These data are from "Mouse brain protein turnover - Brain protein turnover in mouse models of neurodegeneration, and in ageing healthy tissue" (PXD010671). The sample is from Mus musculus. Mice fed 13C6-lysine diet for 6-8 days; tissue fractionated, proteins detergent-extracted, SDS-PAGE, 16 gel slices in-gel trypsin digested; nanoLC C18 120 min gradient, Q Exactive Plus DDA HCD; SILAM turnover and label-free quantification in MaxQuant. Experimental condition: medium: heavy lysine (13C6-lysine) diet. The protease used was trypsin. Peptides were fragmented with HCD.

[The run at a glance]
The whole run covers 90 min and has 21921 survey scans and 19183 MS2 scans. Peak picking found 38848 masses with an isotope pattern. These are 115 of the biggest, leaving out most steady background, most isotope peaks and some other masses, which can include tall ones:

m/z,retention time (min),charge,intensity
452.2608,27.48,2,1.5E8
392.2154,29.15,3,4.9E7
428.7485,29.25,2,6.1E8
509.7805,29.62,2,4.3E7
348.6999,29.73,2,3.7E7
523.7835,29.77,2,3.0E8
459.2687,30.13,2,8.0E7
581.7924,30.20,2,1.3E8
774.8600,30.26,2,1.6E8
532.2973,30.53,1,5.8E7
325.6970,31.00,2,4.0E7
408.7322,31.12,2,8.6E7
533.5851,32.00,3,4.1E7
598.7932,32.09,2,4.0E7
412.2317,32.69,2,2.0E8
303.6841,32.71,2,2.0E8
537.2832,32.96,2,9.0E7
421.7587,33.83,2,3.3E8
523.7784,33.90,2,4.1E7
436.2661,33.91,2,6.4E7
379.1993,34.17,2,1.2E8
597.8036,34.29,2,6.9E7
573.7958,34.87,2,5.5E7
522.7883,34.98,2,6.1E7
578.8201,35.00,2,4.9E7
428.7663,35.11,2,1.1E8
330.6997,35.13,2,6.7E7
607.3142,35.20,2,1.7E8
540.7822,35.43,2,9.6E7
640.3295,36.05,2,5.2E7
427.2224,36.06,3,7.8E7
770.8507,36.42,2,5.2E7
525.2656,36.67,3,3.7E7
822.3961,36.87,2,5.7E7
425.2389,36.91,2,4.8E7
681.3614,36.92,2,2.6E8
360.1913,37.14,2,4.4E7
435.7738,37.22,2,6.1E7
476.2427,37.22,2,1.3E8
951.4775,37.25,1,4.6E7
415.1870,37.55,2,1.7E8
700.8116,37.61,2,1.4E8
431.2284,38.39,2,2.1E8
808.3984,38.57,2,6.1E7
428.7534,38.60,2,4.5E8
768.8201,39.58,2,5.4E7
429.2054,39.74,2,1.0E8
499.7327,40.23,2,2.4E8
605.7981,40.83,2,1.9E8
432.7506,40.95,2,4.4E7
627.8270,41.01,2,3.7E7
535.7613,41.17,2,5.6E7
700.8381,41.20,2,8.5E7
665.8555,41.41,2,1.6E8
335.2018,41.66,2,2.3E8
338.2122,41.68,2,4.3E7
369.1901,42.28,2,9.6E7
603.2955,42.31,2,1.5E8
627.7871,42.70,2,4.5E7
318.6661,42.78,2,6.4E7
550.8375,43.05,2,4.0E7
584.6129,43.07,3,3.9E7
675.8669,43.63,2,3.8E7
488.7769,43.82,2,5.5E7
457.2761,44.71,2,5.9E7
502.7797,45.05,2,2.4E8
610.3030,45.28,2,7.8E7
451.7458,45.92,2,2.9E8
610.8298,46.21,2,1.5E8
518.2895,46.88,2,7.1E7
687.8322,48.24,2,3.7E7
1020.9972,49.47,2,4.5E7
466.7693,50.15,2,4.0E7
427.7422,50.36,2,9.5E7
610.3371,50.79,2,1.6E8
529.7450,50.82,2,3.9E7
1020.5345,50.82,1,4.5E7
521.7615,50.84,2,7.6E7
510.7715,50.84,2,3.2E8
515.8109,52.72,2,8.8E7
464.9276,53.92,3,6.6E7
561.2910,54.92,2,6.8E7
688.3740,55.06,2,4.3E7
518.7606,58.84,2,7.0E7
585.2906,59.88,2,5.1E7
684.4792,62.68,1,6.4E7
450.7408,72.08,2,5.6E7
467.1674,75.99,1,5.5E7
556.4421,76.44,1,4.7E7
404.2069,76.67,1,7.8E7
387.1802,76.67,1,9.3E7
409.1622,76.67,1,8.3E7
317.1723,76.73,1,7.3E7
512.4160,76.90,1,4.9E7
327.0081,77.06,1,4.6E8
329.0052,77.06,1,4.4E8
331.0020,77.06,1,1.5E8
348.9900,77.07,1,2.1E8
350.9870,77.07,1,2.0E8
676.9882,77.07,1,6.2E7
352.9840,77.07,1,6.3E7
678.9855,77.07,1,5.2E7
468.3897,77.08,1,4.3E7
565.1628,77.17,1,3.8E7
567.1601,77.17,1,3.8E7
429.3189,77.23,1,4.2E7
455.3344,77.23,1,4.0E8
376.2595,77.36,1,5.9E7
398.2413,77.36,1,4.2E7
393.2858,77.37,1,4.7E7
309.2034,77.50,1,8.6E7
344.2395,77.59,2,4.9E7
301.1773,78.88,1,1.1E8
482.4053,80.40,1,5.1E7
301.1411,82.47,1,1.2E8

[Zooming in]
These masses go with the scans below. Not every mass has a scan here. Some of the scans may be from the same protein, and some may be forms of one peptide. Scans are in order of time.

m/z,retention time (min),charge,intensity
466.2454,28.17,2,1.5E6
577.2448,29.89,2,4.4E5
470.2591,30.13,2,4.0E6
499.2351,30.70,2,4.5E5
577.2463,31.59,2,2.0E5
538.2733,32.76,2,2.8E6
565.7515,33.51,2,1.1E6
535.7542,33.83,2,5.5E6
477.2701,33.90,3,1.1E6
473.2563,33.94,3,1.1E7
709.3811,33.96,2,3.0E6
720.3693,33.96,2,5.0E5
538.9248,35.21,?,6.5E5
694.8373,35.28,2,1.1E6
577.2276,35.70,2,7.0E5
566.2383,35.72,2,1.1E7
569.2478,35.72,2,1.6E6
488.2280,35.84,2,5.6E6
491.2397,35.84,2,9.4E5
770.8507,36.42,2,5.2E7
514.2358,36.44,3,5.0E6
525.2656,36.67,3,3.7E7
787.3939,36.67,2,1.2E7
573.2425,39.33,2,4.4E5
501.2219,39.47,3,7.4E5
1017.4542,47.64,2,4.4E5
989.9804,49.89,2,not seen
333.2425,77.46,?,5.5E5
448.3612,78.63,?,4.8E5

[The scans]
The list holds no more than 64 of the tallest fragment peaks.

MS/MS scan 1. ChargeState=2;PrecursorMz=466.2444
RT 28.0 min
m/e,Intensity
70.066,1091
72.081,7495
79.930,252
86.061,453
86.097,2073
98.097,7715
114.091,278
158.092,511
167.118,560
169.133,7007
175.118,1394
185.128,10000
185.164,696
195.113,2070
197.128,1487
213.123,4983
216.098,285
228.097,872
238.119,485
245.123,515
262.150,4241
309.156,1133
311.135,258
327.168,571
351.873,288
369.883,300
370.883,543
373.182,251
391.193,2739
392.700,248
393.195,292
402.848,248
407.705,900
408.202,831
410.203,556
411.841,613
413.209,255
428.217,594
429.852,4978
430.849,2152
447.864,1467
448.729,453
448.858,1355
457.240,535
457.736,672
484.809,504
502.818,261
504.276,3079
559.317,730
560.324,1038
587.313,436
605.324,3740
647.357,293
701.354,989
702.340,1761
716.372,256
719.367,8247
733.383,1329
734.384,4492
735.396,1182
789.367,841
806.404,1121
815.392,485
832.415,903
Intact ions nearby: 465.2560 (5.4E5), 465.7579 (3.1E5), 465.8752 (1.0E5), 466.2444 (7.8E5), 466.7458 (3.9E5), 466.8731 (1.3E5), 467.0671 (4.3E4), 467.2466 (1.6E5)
Proposed sequence: [Delta:H(2)C(2)]-VSNTLESR (moderate, 80%)
Matched peaks: y1 175.118, y2 262.150, y3 391.193, y4 504.276, y5 605.324, y6 719.367, y7 806.404, b2 213.123, b3 327.168, b4 428.217, y1-NH3 158.092, y2-NH3 245.123, y3-H2O 373.182, y5-H2O 587.313, y6-H2O 701.354, y6-NH3 702.340, y7-NH3 789.367, b2-H2O 195.113, b3-H2O 309.156, b4-H2O 410.203, a1 98.097, a2 185.128, p-H2O++ 457.240, p-NH3++ 457.736, internal-NT 216.098, imm. V 72.081, imm. L/I 86.097

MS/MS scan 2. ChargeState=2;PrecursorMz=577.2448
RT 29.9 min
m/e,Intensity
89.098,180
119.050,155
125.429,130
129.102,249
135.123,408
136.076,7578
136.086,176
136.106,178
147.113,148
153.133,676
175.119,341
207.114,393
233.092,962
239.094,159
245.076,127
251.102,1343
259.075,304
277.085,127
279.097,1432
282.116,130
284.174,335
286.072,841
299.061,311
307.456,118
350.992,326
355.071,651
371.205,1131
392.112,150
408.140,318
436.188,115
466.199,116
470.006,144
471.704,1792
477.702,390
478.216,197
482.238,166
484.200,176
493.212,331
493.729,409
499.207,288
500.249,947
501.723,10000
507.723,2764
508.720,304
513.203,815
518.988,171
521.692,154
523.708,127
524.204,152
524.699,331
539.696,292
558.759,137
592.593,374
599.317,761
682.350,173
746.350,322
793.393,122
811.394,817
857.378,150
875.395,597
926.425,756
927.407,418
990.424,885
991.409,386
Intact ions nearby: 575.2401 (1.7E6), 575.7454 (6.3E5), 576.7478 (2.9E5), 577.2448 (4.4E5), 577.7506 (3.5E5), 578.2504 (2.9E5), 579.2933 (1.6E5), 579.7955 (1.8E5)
Proposed sequence: YDEM[Oxidation]VESMK[Label:13C(6)] (very high, 99%)
Matched peaks: y1 153.133, y2 284.174, y3 371.205, y4 500.249, y5 599.317, y6 746.350, y7 875.395, y8 990.424, b2 279.097, b3 408.140, y1-H2O 135.123, y1-NH3 136.106, y4-H2O 482.238, y6-CH4SO 682.350, y7-CH4SO 811.394, y7-H2O 857.378, y8-CH4SO 926.425, a2 251.102, internal-DEM[Oxidation] 392.112, imm. Y 136.076

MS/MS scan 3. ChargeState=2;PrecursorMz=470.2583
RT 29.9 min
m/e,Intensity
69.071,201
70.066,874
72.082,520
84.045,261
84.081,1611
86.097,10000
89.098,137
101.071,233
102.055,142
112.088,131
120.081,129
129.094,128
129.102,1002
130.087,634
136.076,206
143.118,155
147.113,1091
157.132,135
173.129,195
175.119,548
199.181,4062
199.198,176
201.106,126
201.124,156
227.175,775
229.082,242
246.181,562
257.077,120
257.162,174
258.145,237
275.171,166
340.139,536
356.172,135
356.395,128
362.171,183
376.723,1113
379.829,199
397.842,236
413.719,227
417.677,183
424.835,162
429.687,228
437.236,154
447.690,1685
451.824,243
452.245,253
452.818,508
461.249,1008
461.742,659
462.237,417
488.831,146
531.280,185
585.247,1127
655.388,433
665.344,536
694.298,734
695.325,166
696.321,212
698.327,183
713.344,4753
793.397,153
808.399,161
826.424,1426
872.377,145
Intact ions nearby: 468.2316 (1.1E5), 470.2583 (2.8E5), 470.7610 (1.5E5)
Proposed sequence: IISSIEQK plus a sodium ion in place of a proton (+21.982 Da), site not determined (high, 90%)
Matched peaks: y1 147.113, y2 275.171, y6 713.344, y7 826.424, y7++ 413.719, b2 227.175, b6 665.344, b7 793.397, y1-H2O 129.102, y1-NH3 130.087, y2-H2O 257.162, y2-NH3 258.145, y6-H2O 695.325, y6-NH3 696.321, a2 199.181, p-H2O++ 461.249, p-NH3++ 461.742, internal-IS-CO 173.129, internal-IS 201.124, imm. Q-NH3 84.045, imm. K-NH3 84.081, imm. L/I 86.097, imm. Q 101.071

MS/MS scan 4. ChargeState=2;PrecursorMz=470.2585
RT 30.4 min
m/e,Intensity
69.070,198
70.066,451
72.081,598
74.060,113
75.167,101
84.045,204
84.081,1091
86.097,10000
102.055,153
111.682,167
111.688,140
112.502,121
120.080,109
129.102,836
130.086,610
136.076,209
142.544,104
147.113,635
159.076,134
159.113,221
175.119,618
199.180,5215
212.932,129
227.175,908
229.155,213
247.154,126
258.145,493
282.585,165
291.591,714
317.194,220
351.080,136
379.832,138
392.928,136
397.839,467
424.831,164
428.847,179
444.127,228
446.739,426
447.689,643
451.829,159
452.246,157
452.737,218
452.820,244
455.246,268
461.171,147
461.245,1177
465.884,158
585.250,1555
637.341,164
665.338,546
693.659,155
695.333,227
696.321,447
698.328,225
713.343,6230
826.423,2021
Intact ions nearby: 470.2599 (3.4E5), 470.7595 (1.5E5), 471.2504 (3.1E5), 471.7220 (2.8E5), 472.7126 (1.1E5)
Same precursor as scan 3. The peaks in common include that scan's b2, b6, y1, y6 and y7.
Proposed sequence: IISSIEQK plus a sodium ion in place of a proton (+21.982 Da), site not determined (high, 90%)
Matched peaks: y1 147.113, y6 713.343, y7 826.423, b2 227.175, b6 665.338, y1-H2O 129.102, y1-NH3 130.086, y2-NH3 258.145, y6-H2O 695.333, y6-NH3 696.321, a2 199.180, p-H2O++ 461.245, imm. Q-NH3 84.045, imm. K-NH3 84.081, imm. L/I 86.097

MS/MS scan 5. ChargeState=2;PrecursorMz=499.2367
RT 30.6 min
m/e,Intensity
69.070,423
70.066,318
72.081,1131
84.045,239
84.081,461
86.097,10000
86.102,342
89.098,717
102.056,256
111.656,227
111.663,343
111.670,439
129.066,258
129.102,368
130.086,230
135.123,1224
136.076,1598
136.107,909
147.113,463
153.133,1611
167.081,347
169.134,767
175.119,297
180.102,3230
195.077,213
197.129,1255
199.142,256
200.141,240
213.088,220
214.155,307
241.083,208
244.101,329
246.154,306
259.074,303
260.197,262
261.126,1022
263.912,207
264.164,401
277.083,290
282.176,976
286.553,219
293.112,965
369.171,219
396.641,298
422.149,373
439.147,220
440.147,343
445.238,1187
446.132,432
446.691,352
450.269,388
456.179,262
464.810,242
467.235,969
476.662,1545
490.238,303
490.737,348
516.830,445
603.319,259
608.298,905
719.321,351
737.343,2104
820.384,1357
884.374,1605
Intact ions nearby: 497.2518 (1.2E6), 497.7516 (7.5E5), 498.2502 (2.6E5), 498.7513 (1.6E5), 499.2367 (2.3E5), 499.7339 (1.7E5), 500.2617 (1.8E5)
Proposed sequence: IM[Oxidation]EYYEK[Label:13C(6)] (very high, 99%)
Matched peaks: y1 153.133, y2 282.176, y3 445.238, y4 608.298, y5 737.343, y5++ 369.171, y6 884.374, b2 261.126, y1-H2O 135.123, y1-NH3 136.107, y2-H2O 264.164, y5-H2O 719.321, y6-CH4SO 820.384, b2-CH4SO 197.129, p-CH4SO++ 467.235, internal-M[Oxidation]E-H2O 259.074, internal-M[Oxidation]E 277.083, internal-EY 293.112, internal-M[Oxidation]EY 440.147, imm. E-H2O 84.045, imm. L/I 86.097, imm. E 102.056, imm. Y 136.076

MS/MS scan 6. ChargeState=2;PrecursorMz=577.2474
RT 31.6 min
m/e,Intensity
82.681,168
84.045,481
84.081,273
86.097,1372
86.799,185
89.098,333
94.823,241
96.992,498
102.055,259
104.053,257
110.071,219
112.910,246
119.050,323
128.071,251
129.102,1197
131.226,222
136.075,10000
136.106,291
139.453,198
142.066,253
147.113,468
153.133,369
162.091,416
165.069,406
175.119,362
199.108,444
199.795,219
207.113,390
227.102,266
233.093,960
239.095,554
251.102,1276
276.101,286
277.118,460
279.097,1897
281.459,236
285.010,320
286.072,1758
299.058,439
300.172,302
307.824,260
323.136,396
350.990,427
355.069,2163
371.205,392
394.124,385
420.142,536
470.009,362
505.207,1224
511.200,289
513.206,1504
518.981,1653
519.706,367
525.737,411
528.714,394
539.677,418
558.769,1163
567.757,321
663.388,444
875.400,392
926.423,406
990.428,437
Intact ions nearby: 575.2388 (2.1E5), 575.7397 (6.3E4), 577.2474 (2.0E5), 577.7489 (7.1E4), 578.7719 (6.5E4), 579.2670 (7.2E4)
Proposed sequence: not identified

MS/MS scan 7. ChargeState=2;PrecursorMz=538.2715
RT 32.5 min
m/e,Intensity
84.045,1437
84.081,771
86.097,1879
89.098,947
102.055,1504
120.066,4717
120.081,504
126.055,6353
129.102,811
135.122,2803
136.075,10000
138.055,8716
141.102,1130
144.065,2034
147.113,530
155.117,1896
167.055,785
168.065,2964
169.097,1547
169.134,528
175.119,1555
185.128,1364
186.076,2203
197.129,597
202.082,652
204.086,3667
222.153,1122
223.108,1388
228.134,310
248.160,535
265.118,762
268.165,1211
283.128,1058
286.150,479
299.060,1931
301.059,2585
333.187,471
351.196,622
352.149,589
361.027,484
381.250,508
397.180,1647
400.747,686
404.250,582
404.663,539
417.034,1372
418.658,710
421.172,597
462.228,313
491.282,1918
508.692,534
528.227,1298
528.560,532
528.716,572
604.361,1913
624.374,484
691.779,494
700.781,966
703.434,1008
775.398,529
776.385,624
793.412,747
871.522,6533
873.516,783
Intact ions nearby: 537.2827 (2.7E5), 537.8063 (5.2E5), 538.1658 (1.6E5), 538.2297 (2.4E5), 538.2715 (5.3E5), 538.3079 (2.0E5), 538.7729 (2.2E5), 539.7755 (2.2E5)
Proposed sequence: SK[Label:13C(6)]EQLNSYT (very high, 99%)
Matched peaks: y1 120.066, y2 283.128, b2 222.153, b3 351.196, b7 793.412, y1-H2O 102.055, y2-H2O 265.118, y3-H2O 352.149, b3-H2O 333.187, b4-NH3 462.228, b7-H2O 775.398, b7-NH3 776.385, imm. E-H2O 84.045, imm. L/I 86.097, imm. Y 136.075

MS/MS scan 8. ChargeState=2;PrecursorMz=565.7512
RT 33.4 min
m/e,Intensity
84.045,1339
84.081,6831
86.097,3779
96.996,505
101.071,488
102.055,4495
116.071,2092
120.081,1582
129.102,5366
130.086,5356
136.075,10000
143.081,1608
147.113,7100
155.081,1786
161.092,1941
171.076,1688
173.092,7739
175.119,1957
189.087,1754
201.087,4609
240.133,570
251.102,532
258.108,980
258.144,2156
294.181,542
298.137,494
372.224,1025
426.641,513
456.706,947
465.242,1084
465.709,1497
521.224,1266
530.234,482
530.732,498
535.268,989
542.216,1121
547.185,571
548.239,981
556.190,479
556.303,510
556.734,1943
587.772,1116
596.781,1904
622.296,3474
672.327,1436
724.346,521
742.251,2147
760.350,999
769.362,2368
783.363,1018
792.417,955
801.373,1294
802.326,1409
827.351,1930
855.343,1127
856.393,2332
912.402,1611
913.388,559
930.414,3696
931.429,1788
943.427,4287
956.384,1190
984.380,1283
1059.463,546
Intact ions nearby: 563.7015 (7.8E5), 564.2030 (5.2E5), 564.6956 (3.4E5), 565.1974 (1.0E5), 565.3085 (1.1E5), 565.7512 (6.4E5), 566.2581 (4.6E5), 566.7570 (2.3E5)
Proposed sequence: AEEEFNIEK with a sodium ion in place of a proton (+21.982 Da); the site is not settled (high, 90%)
Matched peaks: y1 147.113, y6 801.373, y7 930.414, y7++ 465.709, y8 1059.463, y8++ 530.234, b2 201.087, b6 742.251, b7 855.343, b8 984.380, y1-H2O 129.102, y1-NH3 130.086, y2-H2O 258.144, y6-H2O 783.363, y7-H2O 912.402, y7-NH3 913.388, y7-H2O++ 456.706, y8-H2O++ 521.224, a2 173.092, a7 827.351, imm. E-H2O 84.045, imm. K-NH3 84.081, imm. L/I 86.097, imm. E 102.055, imm. F 120.081, y8++ isotope 530.732

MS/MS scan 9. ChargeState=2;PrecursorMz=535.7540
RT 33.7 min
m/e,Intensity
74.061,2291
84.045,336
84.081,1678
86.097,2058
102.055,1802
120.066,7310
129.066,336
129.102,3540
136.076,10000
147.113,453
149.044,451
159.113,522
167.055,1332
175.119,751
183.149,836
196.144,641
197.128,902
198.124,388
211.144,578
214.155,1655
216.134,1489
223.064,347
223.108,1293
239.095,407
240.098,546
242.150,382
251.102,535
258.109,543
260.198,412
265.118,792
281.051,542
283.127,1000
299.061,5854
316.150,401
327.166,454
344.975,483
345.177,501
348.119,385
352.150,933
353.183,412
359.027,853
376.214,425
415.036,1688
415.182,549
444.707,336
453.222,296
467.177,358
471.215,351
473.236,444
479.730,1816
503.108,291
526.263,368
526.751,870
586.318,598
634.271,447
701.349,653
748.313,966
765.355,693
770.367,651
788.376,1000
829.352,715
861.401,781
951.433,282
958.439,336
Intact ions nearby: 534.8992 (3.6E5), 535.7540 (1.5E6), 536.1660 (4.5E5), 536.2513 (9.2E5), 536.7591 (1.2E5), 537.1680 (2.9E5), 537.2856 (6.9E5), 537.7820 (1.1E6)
Compared with scan 7, this peptide measures about 5.03 Da lighter. The peaks in common include scan 7's y1 and y2. Moved by the same mass: scan 7's b7 to 788.376.
Proposed sequence: SKEQLN[Deamidated]SYT (very high, 99%)
Matched peaks: y1 120.066, y2 283.127, b2 216.134, b3 345.177, b4 473.236, b5 586.318, b6 701.349, b7 788.376, b8 951.433, y1-H2O 102.055, y2-H2O 265.118, y3-H2O 352.150, y4-H2O 467.177, b2-H2O 198.124, b3-H2O 327.166, b7-H2O 770.367, p-H2O++ 526.751, internal-QL-CO 214.155, internal-SY-CO 223.108, internal-EQ-H2O 240.098, internal-QL 242.150, internal-SY 251.102, internal-EQ 258.109, internal-LN[Deamidated]S 316.150, imm. T 74.061, imm. E-H2O 84.045, imm. K-NH3 84.081, imm. L/I 86.097, imm. Y 136.076

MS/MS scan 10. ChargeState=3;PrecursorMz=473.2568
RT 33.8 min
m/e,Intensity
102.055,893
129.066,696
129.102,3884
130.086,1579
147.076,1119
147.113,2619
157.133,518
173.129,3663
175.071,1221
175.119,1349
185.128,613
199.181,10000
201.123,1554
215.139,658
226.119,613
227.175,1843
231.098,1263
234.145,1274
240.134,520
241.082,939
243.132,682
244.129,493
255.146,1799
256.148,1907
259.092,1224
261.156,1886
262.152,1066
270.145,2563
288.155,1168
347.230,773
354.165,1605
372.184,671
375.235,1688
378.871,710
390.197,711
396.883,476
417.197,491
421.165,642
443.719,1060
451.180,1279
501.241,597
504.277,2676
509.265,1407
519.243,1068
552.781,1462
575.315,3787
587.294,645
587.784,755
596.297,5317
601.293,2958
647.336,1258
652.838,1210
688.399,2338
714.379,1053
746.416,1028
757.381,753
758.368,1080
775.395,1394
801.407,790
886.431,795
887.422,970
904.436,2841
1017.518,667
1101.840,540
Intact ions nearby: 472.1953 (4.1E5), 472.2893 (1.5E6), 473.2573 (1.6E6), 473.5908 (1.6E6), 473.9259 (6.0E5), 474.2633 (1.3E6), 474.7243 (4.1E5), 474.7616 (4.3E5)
Relative to scan 3, the neutral mass is about 478.25 Da heavier. The peaks in common include that scan's b2 and y1. Moved by the same mass, divided by the ion's charge: scan 3's y7++ to 652.838 (y11++ here).
Proposed sequence: IISSIEQKEENK (very high, 99%)
Matched peaks: y1 147.113, y2 261.156, y3 390.197, y4 519.243, y5 647.336, y6 775.395, y7 904.436, y8 1017.518, y8++ 509.265, y9++ 552.781, y10++ 596.297, y11++ 652.838, b2 227.175, y1-H2O 129.102, y1-NH3 130.086, y2-NH3 244.129, y3-H2O 372.184, y6-H2O 757.381, y6-NH3 758.368, y7-H2O 886.431, y7-H2O++ 443.719, y10-H2O++ 587.294, y10-NH3++ 587.784, a2 199.181, internal-SS-CO 147.076, internal-IS-CO 173.129, internal-SS 175.071, internal-IS 201.123, internal-IE-CO 215.139, internal-EE-CO 231.098, internal-EE-H2O 241.082, internal-IE 243.132, internal-EE 259.092, internal-ISS-H2O 270.145, internal-ISS 288.155, internal-SSIE 417.197, imm. E 102.055

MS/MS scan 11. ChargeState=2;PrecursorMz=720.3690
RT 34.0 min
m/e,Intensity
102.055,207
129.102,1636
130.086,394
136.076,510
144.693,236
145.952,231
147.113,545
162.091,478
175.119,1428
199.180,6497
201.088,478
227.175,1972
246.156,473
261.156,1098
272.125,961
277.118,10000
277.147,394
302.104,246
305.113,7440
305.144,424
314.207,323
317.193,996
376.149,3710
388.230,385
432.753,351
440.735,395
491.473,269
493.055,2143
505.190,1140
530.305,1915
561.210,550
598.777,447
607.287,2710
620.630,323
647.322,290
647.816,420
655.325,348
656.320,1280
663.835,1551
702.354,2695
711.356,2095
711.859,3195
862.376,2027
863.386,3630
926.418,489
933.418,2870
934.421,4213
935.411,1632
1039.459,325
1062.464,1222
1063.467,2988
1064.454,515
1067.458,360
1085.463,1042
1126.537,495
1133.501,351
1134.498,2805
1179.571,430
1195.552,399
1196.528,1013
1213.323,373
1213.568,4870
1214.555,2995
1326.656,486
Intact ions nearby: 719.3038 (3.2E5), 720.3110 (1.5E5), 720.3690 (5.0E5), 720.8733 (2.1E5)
Relative to scan 10, the neutral mass is about 21.97 Da heavier. Recurring here: scan 10's b2, y1 and y2. Moved by the same mass, divided by the ion's charge: scan 10's y7 to 926.418, y10++ to 607.287, y11++ to 663.835.
Proposed sequence: IISSIEQKEENK with a sodium ion in place of a proton (+21.982 Da); the site is not settled (high, 90%)
Matched peaks: y1 147.113, y2 261.156, y7 926.418, y9 1126.537, y10 1213.568, y10++ 607.287, y11 1326.656, y11++ 663.835, b2 227.175, b3 314.207, b10 1179.571, b11++ 647.322, y1-H2O 129.102, y1-NH3 130.086, y10-H2O 1195.552, y10-NH3 1196.528, y10-NH3++ 598.777, y11-NH3++ 655.325, a2 199.180, p-H2O++ 711.356, p-NH3++ 711.859, imm. E 102.055

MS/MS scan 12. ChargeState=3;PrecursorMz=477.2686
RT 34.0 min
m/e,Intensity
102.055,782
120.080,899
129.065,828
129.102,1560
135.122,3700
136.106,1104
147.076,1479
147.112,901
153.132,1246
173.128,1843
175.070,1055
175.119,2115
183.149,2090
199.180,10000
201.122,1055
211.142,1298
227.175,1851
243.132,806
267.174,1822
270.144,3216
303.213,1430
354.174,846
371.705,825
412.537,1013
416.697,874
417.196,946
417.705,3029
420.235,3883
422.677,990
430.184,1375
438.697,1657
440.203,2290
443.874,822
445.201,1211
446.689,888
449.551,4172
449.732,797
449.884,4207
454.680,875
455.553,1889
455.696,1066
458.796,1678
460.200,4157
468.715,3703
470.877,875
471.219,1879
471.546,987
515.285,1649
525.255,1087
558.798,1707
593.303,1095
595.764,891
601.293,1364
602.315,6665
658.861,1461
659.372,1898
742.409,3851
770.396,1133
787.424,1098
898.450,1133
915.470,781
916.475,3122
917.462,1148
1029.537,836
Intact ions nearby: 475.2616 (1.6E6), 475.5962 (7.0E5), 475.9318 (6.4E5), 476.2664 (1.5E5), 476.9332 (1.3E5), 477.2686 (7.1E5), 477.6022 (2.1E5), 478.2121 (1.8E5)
Against scan 10, the neutral mass is about 12.04 Da heavier. The peaks in common include scan 10's b2. Shifted by that mass, divided by the ion's charge: scan 10's y5 to 659.372, y6 to 787.424, y7 to 916.475, y8++ to 515.285, y9++ to 558.798.
Proposed sequence: IISSIEQK[Label:13C(6)]EENK[Label:13C(6)] (very high, 99%)
Matched peaks: y1 153.132, y2 267.174, y4 525.255, y5 659.372, y6 787.424, y7 916.475, y8++ 515.285, y9++ 558.798, y10++ 602.315, y11++ 658.861, b2 227.175, y1-H2O 135.122, y1-NH3 136.106, y6-NH3 770.396, y7-H2O 898.450, y7-H2O++ 449.732, y10-H2O++ 593.303, a2 199.180, internal-SSIE 417.196, imm. E 102.055

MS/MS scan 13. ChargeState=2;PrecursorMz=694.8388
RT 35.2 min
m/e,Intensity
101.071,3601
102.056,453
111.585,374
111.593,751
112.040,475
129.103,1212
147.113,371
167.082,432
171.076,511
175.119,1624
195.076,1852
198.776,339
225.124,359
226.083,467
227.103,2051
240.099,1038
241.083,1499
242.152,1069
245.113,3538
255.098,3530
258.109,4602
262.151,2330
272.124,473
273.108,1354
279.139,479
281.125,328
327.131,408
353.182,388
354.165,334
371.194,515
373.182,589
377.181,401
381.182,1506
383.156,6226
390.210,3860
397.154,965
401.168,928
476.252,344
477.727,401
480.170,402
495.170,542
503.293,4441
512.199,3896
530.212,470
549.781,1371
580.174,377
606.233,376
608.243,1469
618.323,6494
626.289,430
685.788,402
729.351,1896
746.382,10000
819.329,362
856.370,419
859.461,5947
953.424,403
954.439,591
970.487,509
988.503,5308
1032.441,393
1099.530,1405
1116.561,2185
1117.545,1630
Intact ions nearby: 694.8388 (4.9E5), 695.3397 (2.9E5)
Proposed sequence: EE[Methyl]QELQDIQSR (low, 50%) / E[Methyl]EQELQDIQSR (low, 40%)
The fragments leave the site open.
Matched peaks (best match): y1 175.119, y2 262.151, y3 390.210, y4 503.293, y5 618.323, y6 746.382, y7 859.461, y8 988.503, y9 1116.561, b2 273.108, b3 401.168, b4 530.212, y3-NH3 373.182, y6-NH3 729.351, y8-H2O 970.487, y9-NH3 1099.530, y9-H2O++ 549.781, b2-H2O 255.098, b3-H2O 383.156, b4-H2O 512.199, a1 102.056, a2 245.113, internal-QE-H2O 240.099, internal-LQ 242.152, internal-QE 258.109, internal-E[Methyl]Q 272.124, internal-QEL-H2O 353.182, internal-QEL 371.194, imm. Q 101.071

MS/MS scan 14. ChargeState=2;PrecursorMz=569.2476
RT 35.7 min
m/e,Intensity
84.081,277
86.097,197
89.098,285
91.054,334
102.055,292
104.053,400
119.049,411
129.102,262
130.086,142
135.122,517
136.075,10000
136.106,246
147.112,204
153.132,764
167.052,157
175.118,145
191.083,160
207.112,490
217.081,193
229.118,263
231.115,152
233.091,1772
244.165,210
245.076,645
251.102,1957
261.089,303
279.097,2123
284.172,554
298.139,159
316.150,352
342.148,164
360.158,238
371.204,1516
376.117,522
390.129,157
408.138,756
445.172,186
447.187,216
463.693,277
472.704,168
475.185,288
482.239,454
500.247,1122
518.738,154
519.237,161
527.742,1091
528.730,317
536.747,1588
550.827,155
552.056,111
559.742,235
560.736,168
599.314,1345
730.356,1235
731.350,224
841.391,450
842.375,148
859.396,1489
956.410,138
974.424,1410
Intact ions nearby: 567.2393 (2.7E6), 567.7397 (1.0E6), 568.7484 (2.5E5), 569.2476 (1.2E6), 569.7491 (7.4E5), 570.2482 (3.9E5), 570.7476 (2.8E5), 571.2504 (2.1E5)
Relative to scan 2, this peptide measures about 15.99 Da lighter. Recurring here: that scan's b2, b3, y1, y2, y3, y4 and y5. Moved by the same mass: scan 2's y6 to 730.356, y7 to 859.396, y8 to 974.424.
Proposed sequence: YDEMVESMK[Label:13C(6)] (very high, 99%)
Matched peaks: y1 153.132, y2 284.172, y3 371.204, y4 500.247, y5 599.314, y6 730.356, y7 859.396, y8 974.424, b2 279.097, b3 408.138, y1-H2O 135.122, y1-NH3 136.106, y4-H2O 482.239, y7-H2O 841.391, y7-NH3 842.375, y8-H2O 956.410, b2-H2O 261.089, b3-H2O 390.129, a2 251.102, p-NH3++ 560.736, internal-ES 217.081, internal-VE 229.118, internal-MV 231.115, internal-DE 245.076, internal-VES-H2O 298.139, internal-VES 316.150, internal-EMV-H2O 342.148, internal-EMV 360.158, internal-DEM 376.117, internal-MVES 447.187, internal-DEMV 475.185, imm. E 102.055, imm. M 104.053, imm. Y 136.075

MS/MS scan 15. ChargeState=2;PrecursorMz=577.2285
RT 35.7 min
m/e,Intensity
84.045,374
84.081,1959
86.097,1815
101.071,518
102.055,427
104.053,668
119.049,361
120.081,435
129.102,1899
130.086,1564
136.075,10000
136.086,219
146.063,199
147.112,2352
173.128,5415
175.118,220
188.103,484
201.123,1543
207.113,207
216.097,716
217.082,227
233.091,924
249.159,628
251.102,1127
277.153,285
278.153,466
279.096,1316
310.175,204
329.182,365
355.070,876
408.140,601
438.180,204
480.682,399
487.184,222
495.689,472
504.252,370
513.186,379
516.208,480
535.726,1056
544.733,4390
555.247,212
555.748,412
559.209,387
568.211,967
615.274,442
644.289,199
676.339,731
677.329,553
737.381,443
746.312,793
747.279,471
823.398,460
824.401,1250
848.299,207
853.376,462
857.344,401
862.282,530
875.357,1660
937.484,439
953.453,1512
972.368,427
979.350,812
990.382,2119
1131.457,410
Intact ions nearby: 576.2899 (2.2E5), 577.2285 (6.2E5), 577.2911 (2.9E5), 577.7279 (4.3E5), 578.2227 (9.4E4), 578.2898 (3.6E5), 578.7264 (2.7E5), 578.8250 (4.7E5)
Relative to scan 14, this peptide measures about 15.96 Da heavier. The peaks in common include that scan's b2 and b3. Moved by the same mass: that scan's y4 to 516.208, y5 to 615.274, y6 to 746.312, y7 to 875.357, y8 to 990.382.
Proposed sequence: YDEMVESMK + a sodium ion in place of a proton (+21.982 Da) (site open) (high, 90%)
Matched peaks: y1 147.112, y2 278.153, y4 516.208, y5 615.274, y6 746.312, y7 875.357, y7++ 438.180, y8 990.382, y8++ 495.689, b2 279.096, b3 408.140, y1-H2O 129.102, y1-NH3 130.086, y7-H2O 857.344, y8-H2O 972.368, y8-NH3++ 487.184, a2 251.102, imm. E-H2O 84.045, imm. K-NH3 84.081, imm. E 102.055, imm. M 104.053, imm. Y 136.075

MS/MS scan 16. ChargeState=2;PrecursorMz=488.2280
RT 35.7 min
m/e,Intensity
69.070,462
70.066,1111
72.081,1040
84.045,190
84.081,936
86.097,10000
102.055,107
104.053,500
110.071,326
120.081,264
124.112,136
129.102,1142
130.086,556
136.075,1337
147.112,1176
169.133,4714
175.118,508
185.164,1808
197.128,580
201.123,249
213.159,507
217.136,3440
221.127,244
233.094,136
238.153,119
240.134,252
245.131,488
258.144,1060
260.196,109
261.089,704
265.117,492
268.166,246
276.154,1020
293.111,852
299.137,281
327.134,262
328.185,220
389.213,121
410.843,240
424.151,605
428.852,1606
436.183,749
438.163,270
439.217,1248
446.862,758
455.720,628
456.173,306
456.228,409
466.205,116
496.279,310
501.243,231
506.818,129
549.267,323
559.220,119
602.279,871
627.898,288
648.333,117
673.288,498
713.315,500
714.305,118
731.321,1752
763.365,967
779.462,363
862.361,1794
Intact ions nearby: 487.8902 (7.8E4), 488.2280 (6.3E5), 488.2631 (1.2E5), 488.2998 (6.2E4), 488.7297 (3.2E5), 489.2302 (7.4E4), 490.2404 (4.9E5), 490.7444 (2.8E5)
Proposed sequence: IMEYYEK (very high, 99%)
Matched peaks: y1 147.112, y2 276.154, y3 439.217, y4 602.279, y5 731.321, y6 862.361, b2 245.131, y1-H2O 129.102, y1-NH3 130.086, y2-H2O 258.144, y5-H2O 713.315, a2 217.136, internal-ME-CO 233.094, internal-ME 261.089, internal-EY-CO 265.117, internal-EY 293.111, internal-YY-CO 299.137, internal-YY 327.134, internal-MEY 424.151, internal-EYY-H2O 438.163, internal-EYY 456.173, imm. E-H2O 84.045, imm. K-NH3 84.081, imm. L/I 86.097, imm. E 102.055, imm. M 104.053, imm. Y 136.075
Probably mixed in: LVDVIC[Carbamidomethyl]EK/2 at m/z 488.26, with b2 213.159, b3 328.185, y3 436.183, y4 549.267, y5 648.333, y6 763.365

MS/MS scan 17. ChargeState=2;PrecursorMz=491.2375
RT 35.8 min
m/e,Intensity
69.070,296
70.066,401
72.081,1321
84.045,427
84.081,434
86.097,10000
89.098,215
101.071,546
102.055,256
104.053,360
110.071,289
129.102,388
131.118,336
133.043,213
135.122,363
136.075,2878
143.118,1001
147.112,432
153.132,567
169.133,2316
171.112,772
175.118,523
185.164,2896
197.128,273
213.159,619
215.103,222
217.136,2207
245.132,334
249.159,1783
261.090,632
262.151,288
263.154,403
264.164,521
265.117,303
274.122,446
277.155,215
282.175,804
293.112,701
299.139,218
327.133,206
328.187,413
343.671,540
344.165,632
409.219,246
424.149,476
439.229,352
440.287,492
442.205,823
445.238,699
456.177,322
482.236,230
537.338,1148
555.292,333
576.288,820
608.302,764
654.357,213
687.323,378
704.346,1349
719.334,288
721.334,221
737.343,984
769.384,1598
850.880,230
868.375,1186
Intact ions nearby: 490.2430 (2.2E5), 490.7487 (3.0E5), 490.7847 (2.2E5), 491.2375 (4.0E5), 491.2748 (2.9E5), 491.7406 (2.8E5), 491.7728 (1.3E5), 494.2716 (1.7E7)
Against scan 16, the neutral mass is about 6.02 Da heavier. Recurring here: that scan's b2. Moved by the same mass: scan 16's y1 to 153.132, y2 to 282.175, y3 to 445.238, y4 to 608.302, y5 to 737.343.
Proposed sequence: IMEYYEK[Label:13C(6)] (high, 95%)
Matched peaks: y1 153.132, y2 282.175, y3 445.238, y4 608.302, y5 737.343, b2 245.132, y1-H2O 135.122, y2-H2O 264.164, y5-H2O 719.334, a2 217.136, p-H2O++ 482.236, internal-ME 261.090, internal-EY-CO 265.117, internal-EY 293.112, internal-YY-CO 299.139, internal-YY 327.133, internal-EYY 456.177, imm. E-H2O 84.045, imm. L/I 86.097, imm. E 102.055, imm. M 104.053, imm. Y 136.075

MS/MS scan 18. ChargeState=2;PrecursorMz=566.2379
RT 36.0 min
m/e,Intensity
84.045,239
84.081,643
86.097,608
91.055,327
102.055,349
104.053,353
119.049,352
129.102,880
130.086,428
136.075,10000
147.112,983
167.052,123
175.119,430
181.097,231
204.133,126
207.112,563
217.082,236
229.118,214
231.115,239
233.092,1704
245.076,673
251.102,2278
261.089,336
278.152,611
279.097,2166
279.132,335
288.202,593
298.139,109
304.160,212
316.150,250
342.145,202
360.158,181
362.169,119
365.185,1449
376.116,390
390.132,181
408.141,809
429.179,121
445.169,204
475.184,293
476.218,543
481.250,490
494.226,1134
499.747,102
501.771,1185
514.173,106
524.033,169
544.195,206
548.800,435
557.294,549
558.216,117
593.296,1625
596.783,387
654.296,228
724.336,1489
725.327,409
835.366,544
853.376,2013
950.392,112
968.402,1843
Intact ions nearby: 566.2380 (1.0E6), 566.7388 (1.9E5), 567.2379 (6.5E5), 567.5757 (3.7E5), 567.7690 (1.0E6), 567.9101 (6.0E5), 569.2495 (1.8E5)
Against scan 14, this peptide measures about 6.02 Da lighter. The peaks in common include scan 14's b2 and b3. Shifted by that mass: scan 14's y1 to 147.112, y2 to 278.152, y3 to 365.185, y4 to 494.226, y5 to 593.296.
Proposed sequence: YDEMVESMK (very high, 99%)
Matched peaks: y1 147.112, y2 278.152, y3 365.185, y4 494.226, y5 593.296, y6 724.336, y7 853.376, y8 968.402, b2 279.097, b3 408.141, y1-H2O 129.102, y1-NH3 130.086, y4-H2O 476.218, y7-H2O 835.366, y8-H2O 950.392, b2-H2O 261.089, b3-H2O 390.132, a2 251.102, internal-ES 217.082, internal-VE 229.118, internal-MV 231.115, internal-DE 245.076, internal-VES-H2O 298.139, internal-VES 316.150, internal-EMV-H2O 342.145, internal-EMV 360.158, internal-DEM 376.116, internal-DEMV 475.184, imm. E-H2O 84.045, imm. K-NH3 84.081, imm. E 102.055, imm. M 104.053, imm. Y 136.075

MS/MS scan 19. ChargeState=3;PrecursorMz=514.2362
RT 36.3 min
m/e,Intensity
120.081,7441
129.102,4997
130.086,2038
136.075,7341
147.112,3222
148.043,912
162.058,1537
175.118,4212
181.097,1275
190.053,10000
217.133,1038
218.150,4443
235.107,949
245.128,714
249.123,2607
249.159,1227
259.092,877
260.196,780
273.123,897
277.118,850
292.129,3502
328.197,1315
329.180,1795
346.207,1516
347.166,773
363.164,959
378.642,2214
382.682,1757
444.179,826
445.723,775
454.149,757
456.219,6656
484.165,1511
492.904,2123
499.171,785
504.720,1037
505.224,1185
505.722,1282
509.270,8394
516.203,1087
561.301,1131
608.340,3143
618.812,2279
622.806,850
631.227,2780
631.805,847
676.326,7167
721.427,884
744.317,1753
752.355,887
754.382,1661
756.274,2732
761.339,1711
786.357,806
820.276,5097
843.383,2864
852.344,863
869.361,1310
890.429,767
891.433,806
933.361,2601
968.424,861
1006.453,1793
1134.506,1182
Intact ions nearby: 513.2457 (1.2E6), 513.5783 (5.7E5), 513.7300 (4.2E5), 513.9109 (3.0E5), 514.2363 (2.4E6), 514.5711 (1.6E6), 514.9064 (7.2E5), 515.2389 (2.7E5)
Proposed sequence: [Acetyl]-M[Oxidation]DDREDLVYQAK (very high, 99%)
Matched peaks: y1 147.112, y2 218.150, y3 346.207, y4 509.270, y5 608.340, y6 721.427, y9++ 561.301, y10++ 618.812, y11++ 676.326, b1 190.053, b6 820.276, b7 933.361, y1-H2O 129.102, y1-NH3 130.086, y3-H2O 328.197, y3-NH3 329.180, b6-CH4SO 756.274, b7-CH4SO 869.361, b8-CH4SO 968.424, a1 162.058, p-CH4SO+++ 492.904, internal-YQ 292.129, internal-YQA 363.164, internal-DDRE 516.203, imm. Y 136.075

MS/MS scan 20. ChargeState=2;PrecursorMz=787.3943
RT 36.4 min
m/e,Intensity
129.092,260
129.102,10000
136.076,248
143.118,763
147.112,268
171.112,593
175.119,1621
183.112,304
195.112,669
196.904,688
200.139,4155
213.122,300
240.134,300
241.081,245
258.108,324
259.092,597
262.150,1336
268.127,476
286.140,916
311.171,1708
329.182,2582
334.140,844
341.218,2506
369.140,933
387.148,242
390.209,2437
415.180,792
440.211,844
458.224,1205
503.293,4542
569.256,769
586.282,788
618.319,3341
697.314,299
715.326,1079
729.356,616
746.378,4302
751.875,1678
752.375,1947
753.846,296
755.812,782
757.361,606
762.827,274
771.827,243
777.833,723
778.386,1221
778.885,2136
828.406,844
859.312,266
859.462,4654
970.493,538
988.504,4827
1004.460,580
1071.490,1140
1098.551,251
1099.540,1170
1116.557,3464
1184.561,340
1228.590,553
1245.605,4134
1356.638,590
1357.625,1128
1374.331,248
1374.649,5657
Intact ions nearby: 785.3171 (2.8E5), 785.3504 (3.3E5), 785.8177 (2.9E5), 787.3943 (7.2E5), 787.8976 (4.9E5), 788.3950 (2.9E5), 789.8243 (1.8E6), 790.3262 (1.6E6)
Proposed sequence: AKEEQELQDIQSR (very high, 99%)
Matched peaks: y1 175.119, y2 262.150, y3 390.209, y4 503.293, y5 618.319, y6 746.378, y7 859.462, y8 988.504, y9 1116.557, y10 1245.605, y11 1374.649, y12++ 751.875, b2 200.139, b3 329.182, b4 458.224, b5 586.282, b6 715.326, b7 828.406, b9 1071.490, y6-NH3 729.356, y8-H2O 970.493, y9-H2O 1098.551, y9-NH3 1099.540, y10-NH3 1228.590, y11-H2O 1356.638, y11-NH3 1357.625, b2-NH3 183.112, b3-H2O 311.171, b4-H2O 440.211, b5-NH3 569.256, b6-H2O 697.314, p-H2O++ 778.386, p-NH3++ 778.885, internal-EE-H2O 241.081, internal-EQ 258.108, internal-EE 259.092, internal-EEQ-H2O 369.140, internal-EEQ 387.148, y12++ isotope 752.375

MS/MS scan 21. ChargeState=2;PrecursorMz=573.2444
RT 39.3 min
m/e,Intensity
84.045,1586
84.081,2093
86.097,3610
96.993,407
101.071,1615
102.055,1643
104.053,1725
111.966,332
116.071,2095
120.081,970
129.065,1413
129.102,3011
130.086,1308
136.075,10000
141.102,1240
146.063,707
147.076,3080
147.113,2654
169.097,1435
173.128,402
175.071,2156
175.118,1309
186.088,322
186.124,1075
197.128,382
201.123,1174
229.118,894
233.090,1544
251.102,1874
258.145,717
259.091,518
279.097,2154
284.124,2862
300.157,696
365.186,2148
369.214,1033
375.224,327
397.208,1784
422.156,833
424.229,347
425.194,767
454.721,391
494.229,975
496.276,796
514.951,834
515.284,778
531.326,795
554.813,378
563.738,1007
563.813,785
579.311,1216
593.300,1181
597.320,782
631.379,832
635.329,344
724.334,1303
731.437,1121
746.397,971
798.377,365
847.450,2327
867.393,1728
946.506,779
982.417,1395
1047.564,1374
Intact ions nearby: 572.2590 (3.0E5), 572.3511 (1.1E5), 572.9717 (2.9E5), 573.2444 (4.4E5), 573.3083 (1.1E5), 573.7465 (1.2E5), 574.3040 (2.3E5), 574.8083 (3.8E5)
Relative to scan 18, this peptide measures about 14.01 Da heavier. The peaks in common include scan 18's b2, y1, y3, y4, y5 and y6. Shifted by that mass: that scan's b3 to 422.156, y7 to 867.393, y8 to 982.417.
Proposed sequence: YDE[Methyl]MVESMK (high, 90%)
Matched peaks: y1 147.113, y3 365.186, y4 494.229, y5 593.300, y6 724.334, y7 867.393, y8 982.417, b2 279.097, b3 422.156, y1-H2O 129.102, y1-NH3 130.086, y7-H2O++ 425.194, a2 251.102, imm. E-H2O 84.045, imm. K-NH3 84.081, imm. E 102.055, imm. M 104.053, imm. Y 136.075

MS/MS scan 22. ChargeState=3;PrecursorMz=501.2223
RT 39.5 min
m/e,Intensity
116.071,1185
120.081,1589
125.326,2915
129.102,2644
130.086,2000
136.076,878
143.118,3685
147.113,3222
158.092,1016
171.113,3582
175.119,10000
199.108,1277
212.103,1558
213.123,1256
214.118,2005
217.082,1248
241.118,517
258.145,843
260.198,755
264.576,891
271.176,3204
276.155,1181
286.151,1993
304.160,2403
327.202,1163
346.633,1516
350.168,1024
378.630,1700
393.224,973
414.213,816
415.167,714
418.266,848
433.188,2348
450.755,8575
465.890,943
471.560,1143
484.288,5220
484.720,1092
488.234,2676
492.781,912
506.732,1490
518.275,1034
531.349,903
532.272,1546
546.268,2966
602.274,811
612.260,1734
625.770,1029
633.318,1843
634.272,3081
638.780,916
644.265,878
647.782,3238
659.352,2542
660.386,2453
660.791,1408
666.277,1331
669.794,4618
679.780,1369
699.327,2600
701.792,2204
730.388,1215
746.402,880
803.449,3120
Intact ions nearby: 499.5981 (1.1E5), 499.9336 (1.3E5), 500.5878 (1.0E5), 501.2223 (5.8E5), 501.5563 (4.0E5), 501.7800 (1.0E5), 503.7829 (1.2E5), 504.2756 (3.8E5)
Proposed sequence: VAGM[Oxidation]DVELTVEER with a calcium ion in place of two protons (+37.947 Da) (unlocalised) (high, 90%)
Matched peaks: y1 175.119, y2 304.160, y4 532.272, y5 633.318, y6 746.402, y8++ 506.732, y11++ 666.277, y12++ 701.792, b2 171.113, y1-NH3 158.092, y2-H2O 286.151, y11-CH4SO++ 634.272, y12-CH4SO++ 669.794, a2 143.118

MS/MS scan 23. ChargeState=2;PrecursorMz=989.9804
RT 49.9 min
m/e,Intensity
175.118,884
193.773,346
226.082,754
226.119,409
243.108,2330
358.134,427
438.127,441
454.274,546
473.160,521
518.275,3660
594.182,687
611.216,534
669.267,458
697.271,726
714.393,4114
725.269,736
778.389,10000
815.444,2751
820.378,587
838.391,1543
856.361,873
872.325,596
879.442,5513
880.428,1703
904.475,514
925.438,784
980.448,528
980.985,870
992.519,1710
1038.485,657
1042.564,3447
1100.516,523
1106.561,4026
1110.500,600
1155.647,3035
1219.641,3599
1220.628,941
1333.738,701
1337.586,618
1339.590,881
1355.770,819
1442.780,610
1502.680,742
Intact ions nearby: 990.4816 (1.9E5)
Proposed sequence: NQDDSSLLNLTPYPM[Oxidation]VR (very high, 99%)
Matched peaks: y1 175.118, y4 518.275, y6 778.389, y7 879.442, y8 992.519, y9 1106.561, y10 1219.641, b2 243.108, b3 358.134, b4 473.160, b10 1100.516, y4-CH4SO 454.274, y6-CH4SO 714.393, y9-CH4SO 1042.564, y10-CH4SO 1155.647, y12-CH4SO 1355.770, b2-NH3 226.082, b8-NH3 856.361

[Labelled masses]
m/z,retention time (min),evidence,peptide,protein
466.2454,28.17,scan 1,[Delta:H(2)C(2)]-VSNTLESR (uncertain),"Atp6v1e1 (or a close relative), if the peptide is right"
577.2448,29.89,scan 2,YDEM[Oxidation]VESMK[Label:13C(6)],Ywhae
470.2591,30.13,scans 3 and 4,IISSIEQK + a sodium ion in place of a proton (+21.982 Da) (site open),Ywhae
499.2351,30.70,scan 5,IM[Oxidation]EYYEK[Label:13C(6)],Atp6v1e1
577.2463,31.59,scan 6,unlabelled,-
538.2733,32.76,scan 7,SK[Label:13C(6)]EQLNSYT,Gpm6b
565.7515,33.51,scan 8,"AEEEFNIEK and a sodium ion in place of a proton (+21.982 Da), position not fixed by the fragments",Atp6v1e1 (or a close relative)
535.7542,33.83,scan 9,SKEQLN[Deamidated]SYT,Gpm6b
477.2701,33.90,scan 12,IISSIEQK[Label:13C(6)]EENK[Label:13C(6)],Ywhae
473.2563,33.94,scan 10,IISSIEQKEENK,Ywhae
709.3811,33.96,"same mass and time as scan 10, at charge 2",IISSIEQKEENK,Ywhae
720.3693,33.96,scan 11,"IISSIEQKEENK plus a sodium ion in place of a proton (+21.982 Da), site not determined",Ywhae
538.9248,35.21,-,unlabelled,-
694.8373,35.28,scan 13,EE[Methyl]QELQDIQSR (site uncertain),Gpm6b
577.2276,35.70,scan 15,"YDEMVESMK, carrying a sodium ion in place of a proton (+21.982 Da) at an undetermined site",Ywhae
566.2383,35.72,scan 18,YDEMVESMK,Ywhae
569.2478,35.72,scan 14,YDEMVESMK[Label:13C(6)],Ywhae
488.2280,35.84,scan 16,IMEYYEK,Atp6v1e1
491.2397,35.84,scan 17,IMEYYEK[Label:13C(6)],Atp6v1e1
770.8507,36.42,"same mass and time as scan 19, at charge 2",[Acetyl]-M[Oxidation]DDREDLVYQAK,Ywhae
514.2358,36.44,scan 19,[Acetyl]-M[Oxidation]DDREDLVYQAK,Ywhae
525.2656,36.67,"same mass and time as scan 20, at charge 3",AKEEQELQDIQSR,Gpm6b
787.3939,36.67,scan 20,AKEEQELQDIQSR,Gpm6b
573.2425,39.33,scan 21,YDE[Methyl]MVESMK,Ywhae
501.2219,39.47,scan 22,"VAGM[Oxidation]DVELTVEER plus a calcium ion in place of two protons (+37.947 Da), site not determined",Ywhae
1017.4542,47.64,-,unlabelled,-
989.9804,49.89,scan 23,NQDDSSLLNLTPYPM[Oxidation]VR,Rgs7bp
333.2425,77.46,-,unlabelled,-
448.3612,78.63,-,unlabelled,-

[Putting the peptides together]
- Scans 2, 3, 4, 10, 11, 12, 14, 15, 18, 19, 21 and 22: 5 peptides of 14-3-3 protein epsilon (Ywhae, P62259). These scans cover residues 1-12, 20-28, 30-42 and 62-73 of its 255 residues.
- Scans 5, 8, 16 and 17: 2 peptides of V-type proton ATPase subunit E 1 (Atp6v1e1, P50518). These scans cover residues 34-42 and 53-59 of its 226 residues. 1 of the peptides could also come from a close relative. Scan 1 may belong here too.
- Scans 7, 9, 13 and 20: 3 peptides of Neuronal membrane glycoprotein M6-b (Gpm6b, P35803). These scans cover residues 307-328 of its 328 residues.